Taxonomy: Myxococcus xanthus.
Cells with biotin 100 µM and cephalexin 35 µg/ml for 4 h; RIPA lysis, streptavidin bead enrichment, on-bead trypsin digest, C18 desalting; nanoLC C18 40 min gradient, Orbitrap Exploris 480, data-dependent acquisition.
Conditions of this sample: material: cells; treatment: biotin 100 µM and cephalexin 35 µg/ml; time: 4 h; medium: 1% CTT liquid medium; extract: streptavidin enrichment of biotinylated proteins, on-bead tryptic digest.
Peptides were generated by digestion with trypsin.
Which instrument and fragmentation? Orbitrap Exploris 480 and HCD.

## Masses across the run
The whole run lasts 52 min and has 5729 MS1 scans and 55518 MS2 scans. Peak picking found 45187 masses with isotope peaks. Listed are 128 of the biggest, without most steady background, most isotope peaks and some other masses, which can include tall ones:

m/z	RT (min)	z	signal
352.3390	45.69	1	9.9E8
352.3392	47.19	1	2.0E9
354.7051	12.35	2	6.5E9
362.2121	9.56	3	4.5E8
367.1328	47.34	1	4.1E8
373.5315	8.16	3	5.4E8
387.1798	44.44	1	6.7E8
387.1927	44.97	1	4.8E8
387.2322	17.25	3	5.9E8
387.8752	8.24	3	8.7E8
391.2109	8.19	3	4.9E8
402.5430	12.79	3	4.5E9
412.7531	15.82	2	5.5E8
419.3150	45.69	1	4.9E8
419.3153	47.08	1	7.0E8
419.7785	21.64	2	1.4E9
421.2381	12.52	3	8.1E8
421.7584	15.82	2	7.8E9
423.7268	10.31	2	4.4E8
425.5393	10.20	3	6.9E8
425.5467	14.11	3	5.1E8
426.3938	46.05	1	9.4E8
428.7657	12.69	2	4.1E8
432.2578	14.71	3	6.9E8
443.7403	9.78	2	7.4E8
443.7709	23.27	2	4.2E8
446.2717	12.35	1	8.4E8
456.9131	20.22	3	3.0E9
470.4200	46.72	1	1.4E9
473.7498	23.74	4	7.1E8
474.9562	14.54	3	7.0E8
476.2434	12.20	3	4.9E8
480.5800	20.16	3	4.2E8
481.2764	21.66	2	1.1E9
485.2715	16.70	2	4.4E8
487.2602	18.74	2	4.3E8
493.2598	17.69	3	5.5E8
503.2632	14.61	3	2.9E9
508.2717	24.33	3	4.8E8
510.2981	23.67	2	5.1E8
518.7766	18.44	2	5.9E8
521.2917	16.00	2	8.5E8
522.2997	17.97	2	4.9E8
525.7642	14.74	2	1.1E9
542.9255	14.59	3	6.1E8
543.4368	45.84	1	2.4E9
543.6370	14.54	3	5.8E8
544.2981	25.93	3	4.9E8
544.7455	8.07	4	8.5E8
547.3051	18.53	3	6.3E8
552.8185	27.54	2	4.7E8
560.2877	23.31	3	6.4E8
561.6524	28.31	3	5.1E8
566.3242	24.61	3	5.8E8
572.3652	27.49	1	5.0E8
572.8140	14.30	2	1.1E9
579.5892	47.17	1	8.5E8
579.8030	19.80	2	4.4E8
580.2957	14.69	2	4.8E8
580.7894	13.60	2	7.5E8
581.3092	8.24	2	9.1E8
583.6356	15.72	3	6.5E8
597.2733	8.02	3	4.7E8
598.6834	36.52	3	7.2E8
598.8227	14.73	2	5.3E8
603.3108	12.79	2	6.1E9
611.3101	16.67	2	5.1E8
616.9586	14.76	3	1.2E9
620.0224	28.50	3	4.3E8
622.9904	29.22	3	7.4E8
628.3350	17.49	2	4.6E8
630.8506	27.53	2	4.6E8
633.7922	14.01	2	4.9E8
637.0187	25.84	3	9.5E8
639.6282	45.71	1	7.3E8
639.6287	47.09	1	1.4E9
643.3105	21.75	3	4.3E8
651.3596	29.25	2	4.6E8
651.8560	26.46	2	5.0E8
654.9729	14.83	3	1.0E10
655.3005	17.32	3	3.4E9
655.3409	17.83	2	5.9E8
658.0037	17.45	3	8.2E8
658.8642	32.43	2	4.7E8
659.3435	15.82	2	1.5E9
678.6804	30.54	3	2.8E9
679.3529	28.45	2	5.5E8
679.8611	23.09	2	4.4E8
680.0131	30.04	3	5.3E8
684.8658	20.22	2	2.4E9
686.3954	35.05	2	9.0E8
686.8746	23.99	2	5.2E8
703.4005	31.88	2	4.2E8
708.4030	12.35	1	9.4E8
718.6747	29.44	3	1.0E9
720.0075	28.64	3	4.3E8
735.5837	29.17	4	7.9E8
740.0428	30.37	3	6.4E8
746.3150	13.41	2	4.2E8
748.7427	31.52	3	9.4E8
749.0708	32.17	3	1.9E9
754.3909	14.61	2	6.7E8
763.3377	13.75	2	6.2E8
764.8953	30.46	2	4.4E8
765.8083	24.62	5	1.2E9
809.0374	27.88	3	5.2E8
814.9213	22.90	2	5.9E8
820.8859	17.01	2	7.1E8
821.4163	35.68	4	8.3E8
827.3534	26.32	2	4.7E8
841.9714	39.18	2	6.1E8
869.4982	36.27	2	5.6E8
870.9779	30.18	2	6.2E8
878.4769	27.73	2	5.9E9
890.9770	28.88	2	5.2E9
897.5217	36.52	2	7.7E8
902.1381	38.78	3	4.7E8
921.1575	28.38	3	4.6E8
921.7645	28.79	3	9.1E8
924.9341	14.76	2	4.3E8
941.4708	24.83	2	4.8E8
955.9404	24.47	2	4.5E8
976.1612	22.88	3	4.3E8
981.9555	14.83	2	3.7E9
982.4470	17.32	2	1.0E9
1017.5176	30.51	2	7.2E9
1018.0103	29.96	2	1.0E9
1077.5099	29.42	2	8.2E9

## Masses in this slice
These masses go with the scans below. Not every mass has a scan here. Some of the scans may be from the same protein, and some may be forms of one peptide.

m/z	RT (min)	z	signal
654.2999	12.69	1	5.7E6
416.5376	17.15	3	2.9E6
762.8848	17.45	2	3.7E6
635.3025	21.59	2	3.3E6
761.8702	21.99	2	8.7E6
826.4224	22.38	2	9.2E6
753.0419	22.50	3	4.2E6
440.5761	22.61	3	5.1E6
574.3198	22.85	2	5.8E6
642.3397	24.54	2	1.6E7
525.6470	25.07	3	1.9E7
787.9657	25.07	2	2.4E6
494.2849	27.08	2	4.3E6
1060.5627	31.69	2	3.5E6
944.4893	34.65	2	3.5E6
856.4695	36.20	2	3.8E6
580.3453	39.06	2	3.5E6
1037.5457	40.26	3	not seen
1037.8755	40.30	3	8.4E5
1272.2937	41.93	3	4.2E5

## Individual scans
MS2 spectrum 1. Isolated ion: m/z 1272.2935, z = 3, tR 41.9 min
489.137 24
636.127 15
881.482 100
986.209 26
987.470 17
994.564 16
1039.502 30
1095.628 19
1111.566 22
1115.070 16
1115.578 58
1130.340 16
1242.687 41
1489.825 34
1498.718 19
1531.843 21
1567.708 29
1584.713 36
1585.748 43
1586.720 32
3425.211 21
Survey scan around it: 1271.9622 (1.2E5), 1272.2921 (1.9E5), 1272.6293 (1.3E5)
Fragment matches: [(881.482, "y(8)"), (994.564, "y(9)"), (1095.628, "y(10)"), (1242.687, "y(11)"), (1115.070, "y(20)++"), (1584.713, "b(14)"), (1115.578, "y(20)++ isotope")]
Candidates:
1) EFVELHGGEIWAESPPDTGC(cam)IFVFTLPLAQEAPR at M+2 (confidence 60%)
2) anything else (confidence 40%)

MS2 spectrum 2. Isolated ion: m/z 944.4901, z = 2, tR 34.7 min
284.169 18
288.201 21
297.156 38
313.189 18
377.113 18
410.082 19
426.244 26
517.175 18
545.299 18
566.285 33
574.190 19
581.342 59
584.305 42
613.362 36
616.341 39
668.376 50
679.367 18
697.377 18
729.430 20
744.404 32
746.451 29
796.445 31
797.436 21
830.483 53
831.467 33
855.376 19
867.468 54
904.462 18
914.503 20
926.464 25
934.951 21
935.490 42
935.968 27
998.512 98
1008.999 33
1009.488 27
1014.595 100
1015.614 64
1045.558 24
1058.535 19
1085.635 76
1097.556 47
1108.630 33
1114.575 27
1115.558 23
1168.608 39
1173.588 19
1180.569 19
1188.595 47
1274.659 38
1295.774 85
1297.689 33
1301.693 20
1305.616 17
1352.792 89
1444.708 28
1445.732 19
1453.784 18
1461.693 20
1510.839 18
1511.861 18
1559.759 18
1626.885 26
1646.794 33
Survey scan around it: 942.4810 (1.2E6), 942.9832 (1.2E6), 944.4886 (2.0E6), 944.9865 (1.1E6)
Fragment matches: [(545.299, "y(4)"), (616.341, "y(5)"), (729.430, "y(6)"), (830.483, "y(7)"), (1014.595, "y(9)"), (1085.635, "y(10)"), (1295.774, "y(12)"), (1352.792, "y(13)"), (1510.839, "y(15)"), (377.113, "b(3)"), (668.376, "y(13)-NH3++"), (517.175, "b(5)-H2O"), (574.190, "b(6)-H2O"), (855.376, "b(9)-H2O"), (935.490, "prec-NH3++")]
Candidates:
1) C(cam)TDGTGPLAALTLAELQR at M+1 (confidence 99%)

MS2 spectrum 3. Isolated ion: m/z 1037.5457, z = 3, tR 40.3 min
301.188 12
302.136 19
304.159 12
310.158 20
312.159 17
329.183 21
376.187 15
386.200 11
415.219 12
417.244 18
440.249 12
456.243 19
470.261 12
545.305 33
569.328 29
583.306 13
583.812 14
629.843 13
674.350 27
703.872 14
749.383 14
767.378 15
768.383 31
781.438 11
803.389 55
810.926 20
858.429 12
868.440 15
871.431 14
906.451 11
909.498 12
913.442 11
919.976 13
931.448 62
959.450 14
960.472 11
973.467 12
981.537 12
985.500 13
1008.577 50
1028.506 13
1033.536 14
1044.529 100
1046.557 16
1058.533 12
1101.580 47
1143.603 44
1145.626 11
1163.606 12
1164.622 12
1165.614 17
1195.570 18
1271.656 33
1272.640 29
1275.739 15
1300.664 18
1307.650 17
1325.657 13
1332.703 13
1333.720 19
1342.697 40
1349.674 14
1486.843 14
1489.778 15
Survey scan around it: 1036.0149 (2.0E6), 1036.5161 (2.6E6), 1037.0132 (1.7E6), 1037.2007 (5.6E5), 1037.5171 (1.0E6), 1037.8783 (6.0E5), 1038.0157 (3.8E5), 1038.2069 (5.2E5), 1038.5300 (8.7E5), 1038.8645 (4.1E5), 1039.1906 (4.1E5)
Fragment matches: [(304.159, "y(2)"), (417.244, "y(3)"), (545.305, "y(5)"), (674.350, "y(6)"), (803.389, "y(7)"), (931.448, "y(8)"), (1044.529, "y(9)"), (1143.603, "y(10)"), (1271.656, "y(11)"), (1342.697, "y(12)"), (1489.778, "y(13)"), (456.243, "b(4)"), (569.328, "b(5)"), (909.498, "b(8)"), (1008.577, "b(9)"), (1275.739, "b(12)"), (810.926, "b(15)++"), (919.976, "b(17)++"), (1033.536, "b(19)++"), (913.442, "y(8)-H2O"), (1325.657, "y(12)-NH3"), (1145.626, "b(11)-NH3"), (440.249, "int(KPDV)"), (470.261, "int(VLQE)")]
Candidates:
1) LNVELKPDVPGIEDTFAQVLQEEGALER at M+1 (confidence 99%)

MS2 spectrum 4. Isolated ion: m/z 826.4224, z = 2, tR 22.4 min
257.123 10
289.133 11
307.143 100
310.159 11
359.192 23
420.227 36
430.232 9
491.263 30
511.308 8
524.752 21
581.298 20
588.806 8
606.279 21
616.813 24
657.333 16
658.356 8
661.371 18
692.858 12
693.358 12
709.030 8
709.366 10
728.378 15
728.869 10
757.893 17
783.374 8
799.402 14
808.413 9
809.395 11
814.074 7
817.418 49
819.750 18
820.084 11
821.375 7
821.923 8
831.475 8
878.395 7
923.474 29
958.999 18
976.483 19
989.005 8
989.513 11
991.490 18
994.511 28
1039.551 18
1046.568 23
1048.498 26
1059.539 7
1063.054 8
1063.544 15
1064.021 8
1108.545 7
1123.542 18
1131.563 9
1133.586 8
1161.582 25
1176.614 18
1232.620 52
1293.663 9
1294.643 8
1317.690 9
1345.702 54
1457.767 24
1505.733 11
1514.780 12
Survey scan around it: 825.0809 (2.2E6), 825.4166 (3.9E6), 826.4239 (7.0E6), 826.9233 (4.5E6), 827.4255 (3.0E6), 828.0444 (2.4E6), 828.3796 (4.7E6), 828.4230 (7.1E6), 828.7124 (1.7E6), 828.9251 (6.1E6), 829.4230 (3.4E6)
Fragment matches: [(307.143, "y(2)"), (420.227, "y(3)"), (491.263, "y(4)"), (661.371, "y(6)"), (831.475, "y(8)"), (1046.568, "y(11)"), (1457.767, "y(13)"), (1514.780, "y(14)"), (757.893, "y(14)++"), (606.279, "b(4)"), (821.375, "b(7)"), (878.395, "b(8)"), (1048.498, "b(10)"), (524.752, "b(10)++"), (1161.582, "b(11)"), (581.298, "b(11)++"), (1232.620, "b(12)"), (616.813, "b(12)++"), (1345.702, "b(13)"), (1505.733, "b(14)"), (289.133, "y(2)-H2O"), (1133.586, "a(11)"), (817.418, "prec-H2O++")]
Candidates:
1) HGGK(bio)GGTGLGLAIC(cam)K (confidence 55%)
2) anything else (confidence 45%)

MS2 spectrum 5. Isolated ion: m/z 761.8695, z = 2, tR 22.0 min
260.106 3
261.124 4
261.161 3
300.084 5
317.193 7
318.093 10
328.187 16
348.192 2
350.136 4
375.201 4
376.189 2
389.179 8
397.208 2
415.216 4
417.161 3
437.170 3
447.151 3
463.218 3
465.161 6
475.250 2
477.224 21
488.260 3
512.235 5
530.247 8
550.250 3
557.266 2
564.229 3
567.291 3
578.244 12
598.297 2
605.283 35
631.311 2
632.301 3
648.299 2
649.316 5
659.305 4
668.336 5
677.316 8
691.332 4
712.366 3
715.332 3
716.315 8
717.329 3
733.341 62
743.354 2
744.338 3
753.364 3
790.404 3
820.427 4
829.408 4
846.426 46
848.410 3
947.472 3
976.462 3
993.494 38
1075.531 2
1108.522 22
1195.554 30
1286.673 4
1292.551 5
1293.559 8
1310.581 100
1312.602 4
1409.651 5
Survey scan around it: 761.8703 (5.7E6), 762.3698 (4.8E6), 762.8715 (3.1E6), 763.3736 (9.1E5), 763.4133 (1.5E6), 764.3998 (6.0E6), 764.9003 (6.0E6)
Fragment matches: [(317.193, "y(3)"), (477.224, "y(4)"), (605.283, "y(5)"), (733.341, "y(6)"), (846.426, "y(7)"), (993.494, "y(8)"), (1108.522, "y(9)"), (1195.554, "y(10)"), (1310.581, "y(11)"), (1409.651, "y(12)"), (328.187, "b(3)"), (415.216, "b(4)"), (530.247, "b(5)"), (677.316, "b(6)"), (790.404, "b(7)"), (716.315, "y(6)-NH3"), (976.462, "y(8)-NH3"), (1293.559, "y(11)-NH3"), (397.208, "b(4)-H2O"), (512.235, "b(5)-H2O"), (659.305, "b(6)-H2O"), (649.316, "a(6)"), (753.364, "prec-NH3++"), (261.161, "int(FL)"), (300.084, "int(DSD-H2O)"), (318.093, "int(DSD)"), (350.136, "int(SDF)"), (376.189, "int(DFL)"), (417.161, "int(VDSD)"), (463.218, "int(SDFL)"), (465.161, "int(DSDF)")]
Candidates:
1) LVDSDFLQQC(cam)AAR (confidence 99%)

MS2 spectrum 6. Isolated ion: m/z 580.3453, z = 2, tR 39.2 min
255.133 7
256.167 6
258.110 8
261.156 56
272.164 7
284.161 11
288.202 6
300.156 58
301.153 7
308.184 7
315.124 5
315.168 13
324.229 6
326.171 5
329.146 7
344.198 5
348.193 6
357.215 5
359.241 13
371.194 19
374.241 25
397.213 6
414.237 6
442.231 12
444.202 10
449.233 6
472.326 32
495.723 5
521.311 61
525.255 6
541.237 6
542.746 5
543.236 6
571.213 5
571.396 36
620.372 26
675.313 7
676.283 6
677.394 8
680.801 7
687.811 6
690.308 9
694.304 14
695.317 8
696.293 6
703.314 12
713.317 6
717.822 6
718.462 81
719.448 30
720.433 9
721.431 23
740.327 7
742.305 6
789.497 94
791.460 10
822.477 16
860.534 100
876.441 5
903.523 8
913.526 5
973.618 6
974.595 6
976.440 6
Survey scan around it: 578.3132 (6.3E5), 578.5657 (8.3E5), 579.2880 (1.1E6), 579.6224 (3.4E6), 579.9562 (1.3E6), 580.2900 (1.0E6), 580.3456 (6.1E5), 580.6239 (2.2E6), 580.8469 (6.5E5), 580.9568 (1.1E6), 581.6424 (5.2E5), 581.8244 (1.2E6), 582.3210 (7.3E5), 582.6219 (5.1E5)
Fragment matches: [(288.202, "y(2)"), (359.241, "y(3)"), (472.326, "y(4)"), (571.396, "y(5)"), (718.462, "y(6)"), (789.497, "y(7)"), (860.534, "y(8)"), (973.618, "y(9)"), (300.156, "b(3)"), (371.194, "b(4)"), (442.231, "b(5)"), (272.164, "a(3)"), (414.237, "a(5)"), (256.167, "int(ALA)")]
Candidates:
1) DALAAFVIALR (confidence 99%)

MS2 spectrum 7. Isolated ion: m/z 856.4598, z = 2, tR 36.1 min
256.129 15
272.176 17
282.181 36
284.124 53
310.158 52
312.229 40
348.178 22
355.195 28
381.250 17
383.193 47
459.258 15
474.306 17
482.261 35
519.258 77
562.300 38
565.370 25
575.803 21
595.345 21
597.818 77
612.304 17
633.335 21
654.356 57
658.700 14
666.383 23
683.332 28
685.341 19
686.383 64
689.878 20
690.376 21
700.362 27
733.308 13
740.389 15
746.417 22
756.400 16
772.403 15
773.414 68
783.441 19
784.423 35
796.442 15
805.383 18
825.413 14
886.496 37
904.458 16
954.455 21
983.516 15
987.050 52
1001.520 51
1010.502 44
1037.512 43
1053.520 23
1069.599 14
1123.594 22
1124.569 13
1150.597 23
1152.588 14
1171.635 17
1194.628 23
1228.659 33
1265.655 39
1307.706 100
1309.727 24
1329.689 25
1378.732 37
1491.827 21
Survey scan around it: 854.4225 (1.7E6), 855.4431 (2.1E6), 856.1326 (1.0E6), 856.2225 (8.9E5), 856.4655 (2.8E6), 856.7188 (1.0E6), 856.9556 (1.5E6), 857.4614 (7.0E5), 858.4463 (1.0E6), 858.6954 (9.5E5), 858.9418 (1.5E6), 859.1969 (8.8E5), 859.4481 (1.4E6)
Fragment matches: [(348.178, "y(3)"), (312.229, "b(3)"), (1010.502, "b(9)"), (1123.594, "b(10)"), (1194.628, "b(11)"), (1265.655, "b(12)")]
Candidates:
1) VLVVEDEPEIAAVLSE (confidence 90%)

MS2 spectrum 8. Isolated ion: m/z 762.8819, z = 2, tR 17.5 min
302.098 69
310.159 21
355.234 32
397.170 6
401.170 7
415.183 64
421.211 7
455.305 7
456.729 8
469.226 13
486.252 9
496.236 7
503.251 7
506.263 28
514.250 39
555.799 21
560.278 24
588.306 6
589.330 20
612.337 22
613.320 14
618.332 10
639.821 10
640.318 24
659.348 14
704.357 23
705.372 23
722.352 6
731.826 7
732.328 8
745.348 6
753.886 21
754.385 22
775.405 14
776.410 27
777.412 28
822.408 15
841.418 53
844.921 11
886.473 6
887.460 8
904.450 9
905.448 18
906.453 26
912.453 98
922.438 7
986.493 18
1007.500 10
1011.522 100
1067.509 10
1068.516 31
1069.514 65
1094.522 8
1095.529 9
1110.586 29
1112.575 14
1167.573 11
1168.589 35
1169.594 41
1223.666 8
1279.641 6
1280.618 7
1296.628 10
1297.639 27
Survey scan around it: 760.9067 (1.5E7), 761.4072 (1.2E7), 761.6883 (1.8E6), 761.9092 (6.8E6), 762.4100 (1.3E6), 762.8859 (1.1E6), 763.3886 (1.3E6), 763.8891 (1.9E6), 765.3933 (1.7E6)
Fragment matches: [(589.330, "y(5)"), (704.357, "y(6)"), (841.418, "y(7)"), (421.211, "y(7)++"), (912.453, "y(8)"), (456.729, "y(8)++"), (1011.522, "y(9)"), (506.263, "y(9)++"), (1110.586, "y(10)"), (555.799, "y(10)++"), (1223.666, "y(11)"), (612.337, "y(11)++"), (705.372, "y(13)++"), (302.098, "b(3)"), (415.183, "b(4)"), (514.250, "b(5)"), (613.320, "b(6)"), (397.170, "b(4)-H2O"), (496.236, "b(5)-H2O"), (486.252, "a(5)"), (753.886, "prec-H2O++"), (754.385, "prec-H2O++ isotope")]
Candidates:
1) DGELVVAHDATLER (confidence 90%)

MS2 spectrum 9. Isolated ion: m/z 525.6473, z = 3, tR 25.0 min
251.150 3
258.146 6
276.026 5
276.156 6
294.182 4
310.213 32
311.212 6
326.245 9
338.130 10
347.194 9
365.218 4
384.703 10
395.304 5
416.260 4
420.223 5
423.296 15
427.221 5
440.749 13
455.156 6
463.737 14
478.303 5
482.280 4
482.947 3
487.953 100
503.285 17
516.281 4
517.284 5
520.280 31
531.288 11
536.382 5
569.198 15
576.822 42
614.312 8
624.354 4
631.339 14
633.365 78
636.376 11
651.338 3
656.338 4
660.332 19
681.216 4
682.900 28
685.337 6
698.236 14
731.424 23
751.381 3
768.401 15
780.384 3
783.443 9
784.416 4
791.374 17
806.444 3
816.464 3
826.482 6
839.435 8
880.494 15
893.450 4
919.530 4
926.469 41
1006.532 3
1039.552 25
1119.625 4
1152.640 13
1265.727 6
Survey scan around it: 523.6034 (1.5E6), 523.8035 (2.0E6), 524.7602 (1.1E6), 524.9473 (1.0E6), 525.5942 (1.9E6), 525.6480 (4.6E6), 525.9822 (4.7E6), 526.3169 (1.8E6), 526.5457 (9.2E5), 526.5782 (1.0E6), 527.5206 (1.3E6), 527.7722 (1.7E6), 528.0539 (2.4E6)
Fragment matches: [(276.156, "y(2)"), (347.194, "y(3)"), (503.285, "y(5)"), (631.339, "y(6)"), (768.401, "y(7)"), (384.703, "y(7)++"), (839.435, "y(8)"), (420.223, "y(8)++"), (926.469, "y(9)"), (463.737, "y(9)++"), (1039.552, "y(10)"), (520.280, "y(10)++"), (1152.640, "y(11)"), (576.822, "y(11)++"), (1265.727, "y(12)"), (633.365, "y(12)++"), (682.900, "y(13)++"), (731.424, "y(14)++"), (487.953, "y(14)+++"), (310.213, "b(3)"), (423.296, "b(4)"), (536.382, "b(5)"), (258.146, "y(2)-H2O"), (614.312, "y(6)-NH3"), (751.381, "y(7)-NH3"), (624.354, "y(12)-H2O++"), (395.304, "a(4)"), (326.245, "int(VIL)")]
Candidates:
1) IPVILLSAHQGVAEK (confidence 99%)
Likely interfering peptide: HSDDNEPFSALAFK (3+), giving y(2) 294.182, y(3) 365.218, b(4) 455.156, y(4) 478.303, b(5) 569.198, y(6) 636.376, b(6) 698.236, y(7) 783.443, y(8) 880.494

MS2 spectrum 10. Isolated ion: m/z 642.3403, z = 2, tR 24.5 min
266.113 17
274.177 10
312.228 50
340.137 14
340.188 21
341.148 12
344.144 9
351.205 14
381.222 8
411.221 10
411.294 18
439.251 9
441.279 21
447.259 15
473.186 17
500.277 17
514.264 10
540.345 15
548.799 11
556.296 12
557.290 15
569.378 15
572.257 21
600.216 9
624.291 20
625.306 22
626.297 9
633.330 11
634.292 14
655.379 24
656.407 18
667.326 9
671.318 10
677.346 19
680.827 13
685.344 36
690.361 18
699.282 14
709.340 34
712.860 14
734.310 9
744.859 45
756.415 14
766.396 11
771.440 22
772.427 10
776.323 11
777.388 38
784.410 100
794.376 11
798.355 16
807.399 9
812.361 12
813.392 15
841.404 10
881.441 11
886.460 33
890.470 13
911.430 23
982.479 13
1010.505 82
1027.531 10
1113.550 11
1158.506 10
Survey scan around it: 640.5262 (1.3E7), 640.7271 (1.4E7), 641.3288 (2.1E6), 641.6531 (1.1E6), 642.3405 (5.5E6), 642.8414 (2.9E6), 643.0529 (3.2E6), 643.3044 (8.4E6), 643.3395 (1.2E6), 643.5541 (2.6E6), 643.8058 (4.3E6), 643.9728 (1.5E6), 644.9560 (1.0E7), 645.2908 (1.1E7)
Fragment matches: [(274.177, "y(3)"), (500.277, "y(5)"), (312.228, "b(3)"), (411.294, "b(4)"), (540.345, "b(5)"), (655.379, "b(6)"), (784.410, "b(7)"), (1010.505, "b(9)"), (766.396, "b(7)-H2O"), (756.415, "a(7)"), (633.330, "prec-H2O++"), (340.188, "int(PEI)"), (344.144, "int(VED)"), (473.186, "int(VEDE)")]
Candidates:
1) VLVVEDEPEIAA (confidence 99%)

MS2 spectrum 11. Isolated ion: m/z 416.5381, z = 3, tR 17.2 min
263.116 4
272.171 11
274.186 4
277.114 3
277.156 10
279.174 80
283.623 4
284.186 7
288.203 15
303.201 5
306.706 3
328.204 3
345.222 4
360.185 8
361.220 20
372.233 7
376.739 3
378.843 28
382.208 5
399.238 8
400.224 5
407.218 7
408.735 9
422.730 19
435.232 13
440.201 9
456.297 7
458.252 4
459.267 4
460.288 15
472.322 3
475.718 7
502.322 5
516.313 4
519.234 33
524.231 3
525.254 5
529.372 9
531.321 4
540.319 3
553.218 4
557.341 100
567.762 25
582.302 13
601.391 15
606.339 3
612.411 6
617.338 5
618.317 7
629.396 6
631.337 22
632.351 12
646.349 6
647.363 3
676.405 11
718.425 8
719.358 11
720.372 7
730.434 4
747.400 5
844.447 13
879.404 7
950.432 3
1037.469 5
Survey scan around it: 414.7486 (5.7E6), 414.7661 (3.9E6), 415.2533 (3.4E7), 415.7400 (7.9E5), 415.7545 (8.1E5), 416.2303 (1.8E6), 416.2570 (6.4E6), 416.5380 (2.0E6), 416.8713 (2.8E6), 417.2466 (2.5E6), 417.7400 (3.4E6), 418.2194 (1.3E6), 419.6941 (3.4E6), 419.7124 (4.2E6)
Fragment matches: [(272.171, "y(2)"), (435.232, "y(3)"), (582.302, "y(4)"), (719.358, "y(5)"), (360.185, "y(5)++"), (879.404, "y(6)"), (440.201, "y(6)++"), (950.432, "y(7)"), (475.718, "y(7)++"), (1037.469, "y(8)"), (519.234, "y(8)++"), (567.762, "y(9)++"), (378.843, "y(9)+++"), (553.218, "int(PSAC(cam)H)")]
Candidates:
1) LPSAC(cam)HFYPR (confidence 99%)

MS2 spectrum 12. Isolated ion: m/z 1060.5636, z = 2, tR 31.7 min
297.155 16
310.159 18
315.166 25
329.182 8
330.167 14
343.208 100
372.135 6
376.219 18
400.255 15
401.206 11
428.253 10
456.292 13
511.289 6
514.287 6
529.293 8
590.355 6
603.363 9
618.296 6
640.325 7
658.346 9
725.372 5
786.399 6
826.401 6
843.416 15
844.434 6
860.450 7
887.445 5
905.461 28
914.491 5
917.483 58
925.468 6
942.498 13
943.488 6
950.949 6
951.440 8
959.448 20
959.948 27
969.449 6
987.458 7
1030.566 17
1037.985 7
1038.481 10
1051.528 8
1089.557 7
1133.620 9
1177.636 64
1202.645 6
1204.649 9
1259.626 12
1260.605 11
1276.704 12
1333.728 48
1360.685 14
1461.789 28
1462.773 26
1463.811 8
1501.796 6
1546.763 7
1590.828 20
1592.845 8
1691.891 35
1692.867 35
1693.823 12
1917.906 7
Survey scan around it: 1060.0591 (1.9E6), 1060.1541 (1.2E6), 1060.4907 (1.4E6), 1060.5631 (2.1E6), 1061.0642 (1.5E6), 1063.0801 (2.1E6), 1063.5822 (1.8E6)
Fragment matches: none made
Candidates: unknown

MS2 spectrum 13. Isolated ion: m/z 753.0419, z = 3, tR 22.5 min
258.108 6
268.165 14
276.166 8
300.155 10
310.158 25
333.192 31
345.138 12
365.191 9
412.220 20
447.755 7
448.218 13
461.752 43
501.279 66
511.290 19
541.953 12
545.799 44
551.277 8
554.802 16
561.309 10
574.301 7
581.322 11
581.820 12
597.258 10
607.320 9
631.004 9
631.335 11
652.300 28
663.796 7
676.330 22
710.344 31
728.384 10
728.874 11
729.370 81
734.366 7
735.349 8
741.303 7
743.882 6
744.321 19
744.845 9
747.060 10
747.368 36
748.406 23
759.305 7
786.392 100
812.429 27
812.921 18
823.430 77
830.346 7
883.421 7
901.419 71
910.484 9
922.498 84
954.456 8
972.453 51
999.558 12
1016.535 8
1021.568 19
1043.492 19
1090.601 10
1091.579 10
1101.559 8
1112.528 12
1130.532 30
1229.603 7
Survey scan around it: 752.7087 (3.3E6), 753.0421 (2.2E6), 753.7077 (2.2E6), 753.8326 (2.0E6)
Fragment matches: none made
Candidates: unidentified

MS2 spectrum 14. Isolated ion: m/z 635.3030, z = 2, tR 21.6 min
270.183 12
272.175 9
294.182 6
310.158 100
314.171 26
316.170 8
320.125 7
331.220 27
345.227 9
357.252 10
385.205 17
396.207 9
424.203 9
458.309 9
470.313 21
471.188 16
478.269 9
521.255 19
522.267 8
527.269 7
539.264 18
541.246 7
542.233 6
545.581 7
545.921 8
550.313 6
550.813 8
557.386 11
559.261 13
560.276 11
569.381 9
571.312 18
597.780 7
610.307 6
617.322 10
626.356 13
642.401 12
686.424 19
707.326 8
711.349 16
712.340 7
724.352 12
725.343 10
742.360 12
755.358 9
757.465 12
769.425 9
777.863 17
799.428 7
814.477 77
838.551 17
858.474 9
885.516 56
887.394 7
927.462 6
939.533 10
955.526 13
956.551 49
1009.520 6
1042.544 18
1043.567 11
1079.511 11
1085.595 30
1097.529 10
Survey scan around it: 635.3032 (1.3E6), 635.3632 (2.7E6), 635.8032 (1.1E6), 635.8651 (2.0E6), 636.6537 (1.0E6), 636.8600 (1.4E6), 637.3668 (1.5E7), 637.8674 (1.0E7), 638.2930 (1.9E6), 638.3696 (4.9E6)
Fragment matches: [(527.269, "y(3)"), (711.349, "y(5)"), (559.261, "b(5)"), (1097.529, "b(8)"), (597.780, "b(9)++"), (471.188, "b(4)-NH3"), (541.246, "b(5)-H2O"), (542.233, "b(5)-NH3"), (725.343, "b(7)-H2O"), (1079.511, "b(8)-H2O")]
Candidates:
1) QIMDAPSK(bio)PG (confidence 40%)
2) anything else (confidence 60%)

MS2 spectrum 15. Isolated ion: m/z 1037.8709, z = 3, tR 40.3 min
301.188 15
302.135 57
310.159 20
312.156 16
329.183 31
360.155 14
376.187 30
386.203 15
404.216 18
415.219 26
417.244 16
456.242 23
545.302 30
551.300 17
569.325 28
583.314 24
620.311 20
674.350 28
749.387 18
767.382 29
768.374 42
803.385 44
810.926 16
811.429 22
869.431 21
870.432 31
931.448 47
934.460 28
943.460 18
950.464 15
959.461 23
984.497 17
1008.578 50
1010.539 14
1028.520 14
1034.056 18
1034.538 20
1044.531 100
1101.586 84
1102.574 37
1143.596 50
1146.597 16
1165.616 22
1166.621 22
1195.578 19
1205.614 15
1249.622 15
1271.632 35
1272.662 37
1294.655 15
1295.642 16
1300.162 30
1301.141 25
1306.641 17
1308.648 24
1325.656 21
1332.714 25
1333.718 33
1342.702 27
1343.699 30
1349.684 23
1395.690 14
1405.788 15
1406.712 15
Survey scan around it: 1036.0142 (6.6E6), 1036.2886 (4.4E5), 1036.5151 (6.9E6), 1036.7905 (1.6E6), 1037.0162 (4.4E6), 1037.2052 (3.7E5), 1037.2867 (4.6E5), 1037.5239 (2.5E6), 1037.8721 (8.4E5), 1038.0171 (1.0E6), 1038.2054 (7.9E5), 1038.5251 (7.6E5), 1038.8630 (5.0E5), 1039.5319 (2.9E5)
Fragment matches: [(417.244, "y(3)"), (545.302, "y(5)"), (674.350, "y(6)"), (803.385, "y(7)"), (931.448, "y(8)"), (1044.531, "y(9)"), (1143.596, "y(10)"), (1272.662, "y(11)"), (1343.699, "y(12)"), (1271.632, "y(23)++"), (456.242, "b(4)"), (569.325, "b(5)"), (1008.578, "b(9)"), (810.926, "b(15)++"), (984.497, "b(18)++"), (1325.656, "y(12)-H2O"), (1395.690, "b(26)-NH3++"), (312.156, "int(PDV)"), (811.429, "b(15)++ isotope")]
Candidates:
1) LNVELKPDVPGIEDTFAQ(deam)VLQEEGALER at M+1 (confidence 80%)
2) LNVELKPDVPGIEDTFAQVLQEEGALER at M+2 (confidence 10%)
Either deamidation, or the instrument picked a heavier isotope.

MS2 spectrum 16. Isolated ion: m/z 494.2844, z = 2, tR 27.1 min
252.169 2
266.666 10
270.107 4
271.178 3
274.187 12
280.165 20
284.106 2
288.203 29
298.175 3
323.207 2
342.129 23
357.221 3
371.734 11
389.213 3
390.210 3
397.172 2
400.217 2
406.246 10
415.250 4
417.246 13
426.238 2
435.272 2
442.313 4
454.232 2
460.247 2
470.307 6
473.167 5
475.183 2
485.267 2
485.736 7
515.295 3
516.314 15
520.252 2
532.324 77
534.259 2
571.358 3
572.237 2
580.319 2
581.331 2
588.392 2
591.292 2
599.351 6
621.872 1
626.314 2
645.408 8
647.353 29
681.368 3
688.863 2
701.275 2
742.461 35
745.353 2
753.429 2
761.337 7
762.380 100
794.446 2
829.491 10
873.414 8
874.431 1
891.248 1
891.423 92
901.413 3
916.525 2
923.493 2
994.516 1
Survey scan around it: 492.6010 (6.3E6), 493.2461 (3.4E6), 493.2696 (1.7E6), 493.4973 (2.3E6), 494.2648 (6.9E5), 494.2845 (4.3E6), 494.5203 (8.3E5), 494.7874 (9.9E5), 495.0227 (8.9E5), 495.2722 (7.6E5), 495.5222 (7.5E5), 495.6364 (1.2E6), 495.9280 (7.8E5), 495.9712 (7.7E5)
Fragment matches: [(288.203, "y(2)"), (435.272, "y(3)"), (532.324, "y(4)"), (266.666, "y(4)++"), (645.408, "y(5)"), (323.207, "y(5)++"), (742.461, "y(6)"), (371.734, "y(6)++"), (829.491, "y(7)"), (415.250, "y(7)++"), (916.525, "y(8)"), (271.178, "y(2)-NH3"), (515.295, "y(4)-NH3"), (406.246, "y(7)-H2O++"), (280.165, "int(SPL-H2O)"), (298.175, "int(SPL)")]
Candidates:
1) ASSPLPFLR (confidence 99%)

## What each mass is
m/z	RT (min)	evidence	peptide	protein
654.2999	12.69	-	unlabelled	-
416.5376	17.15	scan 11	LPSAC(cam)HFYPR	Glycerophosphoryl diester phosphodiesterase family protein (Q1D962)
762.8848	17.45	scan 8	DGELVVAHDATLER	Glycerophosphoryl diester phosphodiesterase family protein (Q1D962)
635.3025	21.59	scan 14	QIMDAPSK(bio)PG (only a guess)	Glycerophosphoryl diester phosphodiesterase family protein (Q1D962), if the peptide is right
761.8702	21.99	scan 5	LVDSDFLQQC(cam)AAR	Glycerophosphoryl diester phosphodiesterase family protein (Q1D962)
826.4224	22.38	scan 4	HGGK(bio)GGTGLGLAIC(cam)K (uncertain)	histidine kinase (Q1D3G7), if the peptide is right
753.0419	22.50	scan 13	unlabelled	-
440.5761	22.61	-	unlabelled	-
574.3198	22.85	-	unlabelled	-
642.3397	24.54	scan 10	VLVVEDEPEIAA	histidine kinase (Q1D3G7)
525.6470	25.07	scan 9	IPVILLSAHQGVAEK	histidine kinase (Q1D3G7)
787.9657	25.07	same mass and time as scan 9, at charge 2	IPVILLSAHQGVAEK	histidine kinase (Q1D3G7)
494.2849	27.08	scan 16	ASSPLPFLR	Glycerophosphoryl diester phosphodiesterase family protein (Q1D962)
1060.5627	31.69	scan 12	unlabelled	-
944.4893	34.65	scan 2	C(cam)TDGTGPLAALTLAELQR at M+1	Glycerophosphoryl diester phosphodiesterase family protein (Q1D962)
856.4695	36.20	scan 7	VLVVEDEPEIAAVLSE	histidine kinase (Q1D3G7)
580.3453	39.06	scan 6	DALAAFVIALR	Glycerophosphoryl diester phosphodiesterase family protein (Q1D962)
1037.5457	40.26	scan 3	LNVELKPDVPGIEDTFAQVLQEEGALER at M+1	Glycerophosphoryl diester phosphodiesterase family protein (Q1D962)
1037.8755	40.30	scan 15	LNVELKPDVPGIEDTFAQ(deam)VLQEEGALER at M+1 (uncertain)	Glycerophosphoryl diester phosphodiesterase family protein (Q1D962)
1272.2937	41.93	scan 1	EFVELHGGEIWAESPPDTGC(cam)IFVFTLPLAQEAPR at M+2 (uncertain)	histidine kinase (Q1D3G7), if the peptide is right

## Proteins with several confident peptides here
- Scans 2, 3, 5, 6, 8, 11, 15 and 16: 7 peptides of Glycerophosphoryl diester phosphodiesterase family protein (MXAN_2592, Q1D962). These scans cover residues 2-10, 56-87, 126-153, 171-191 and 216-228 of its 273 residues. Scan 14 may belong here too.
- Scans 7, 9 and 10: 3 peptides of histidine kinase (MXAN_4640, Q1D3G7). These scans cover residues 568-583 and 639-653 of its 836 residues. Scans 1 and 4 may belong here too.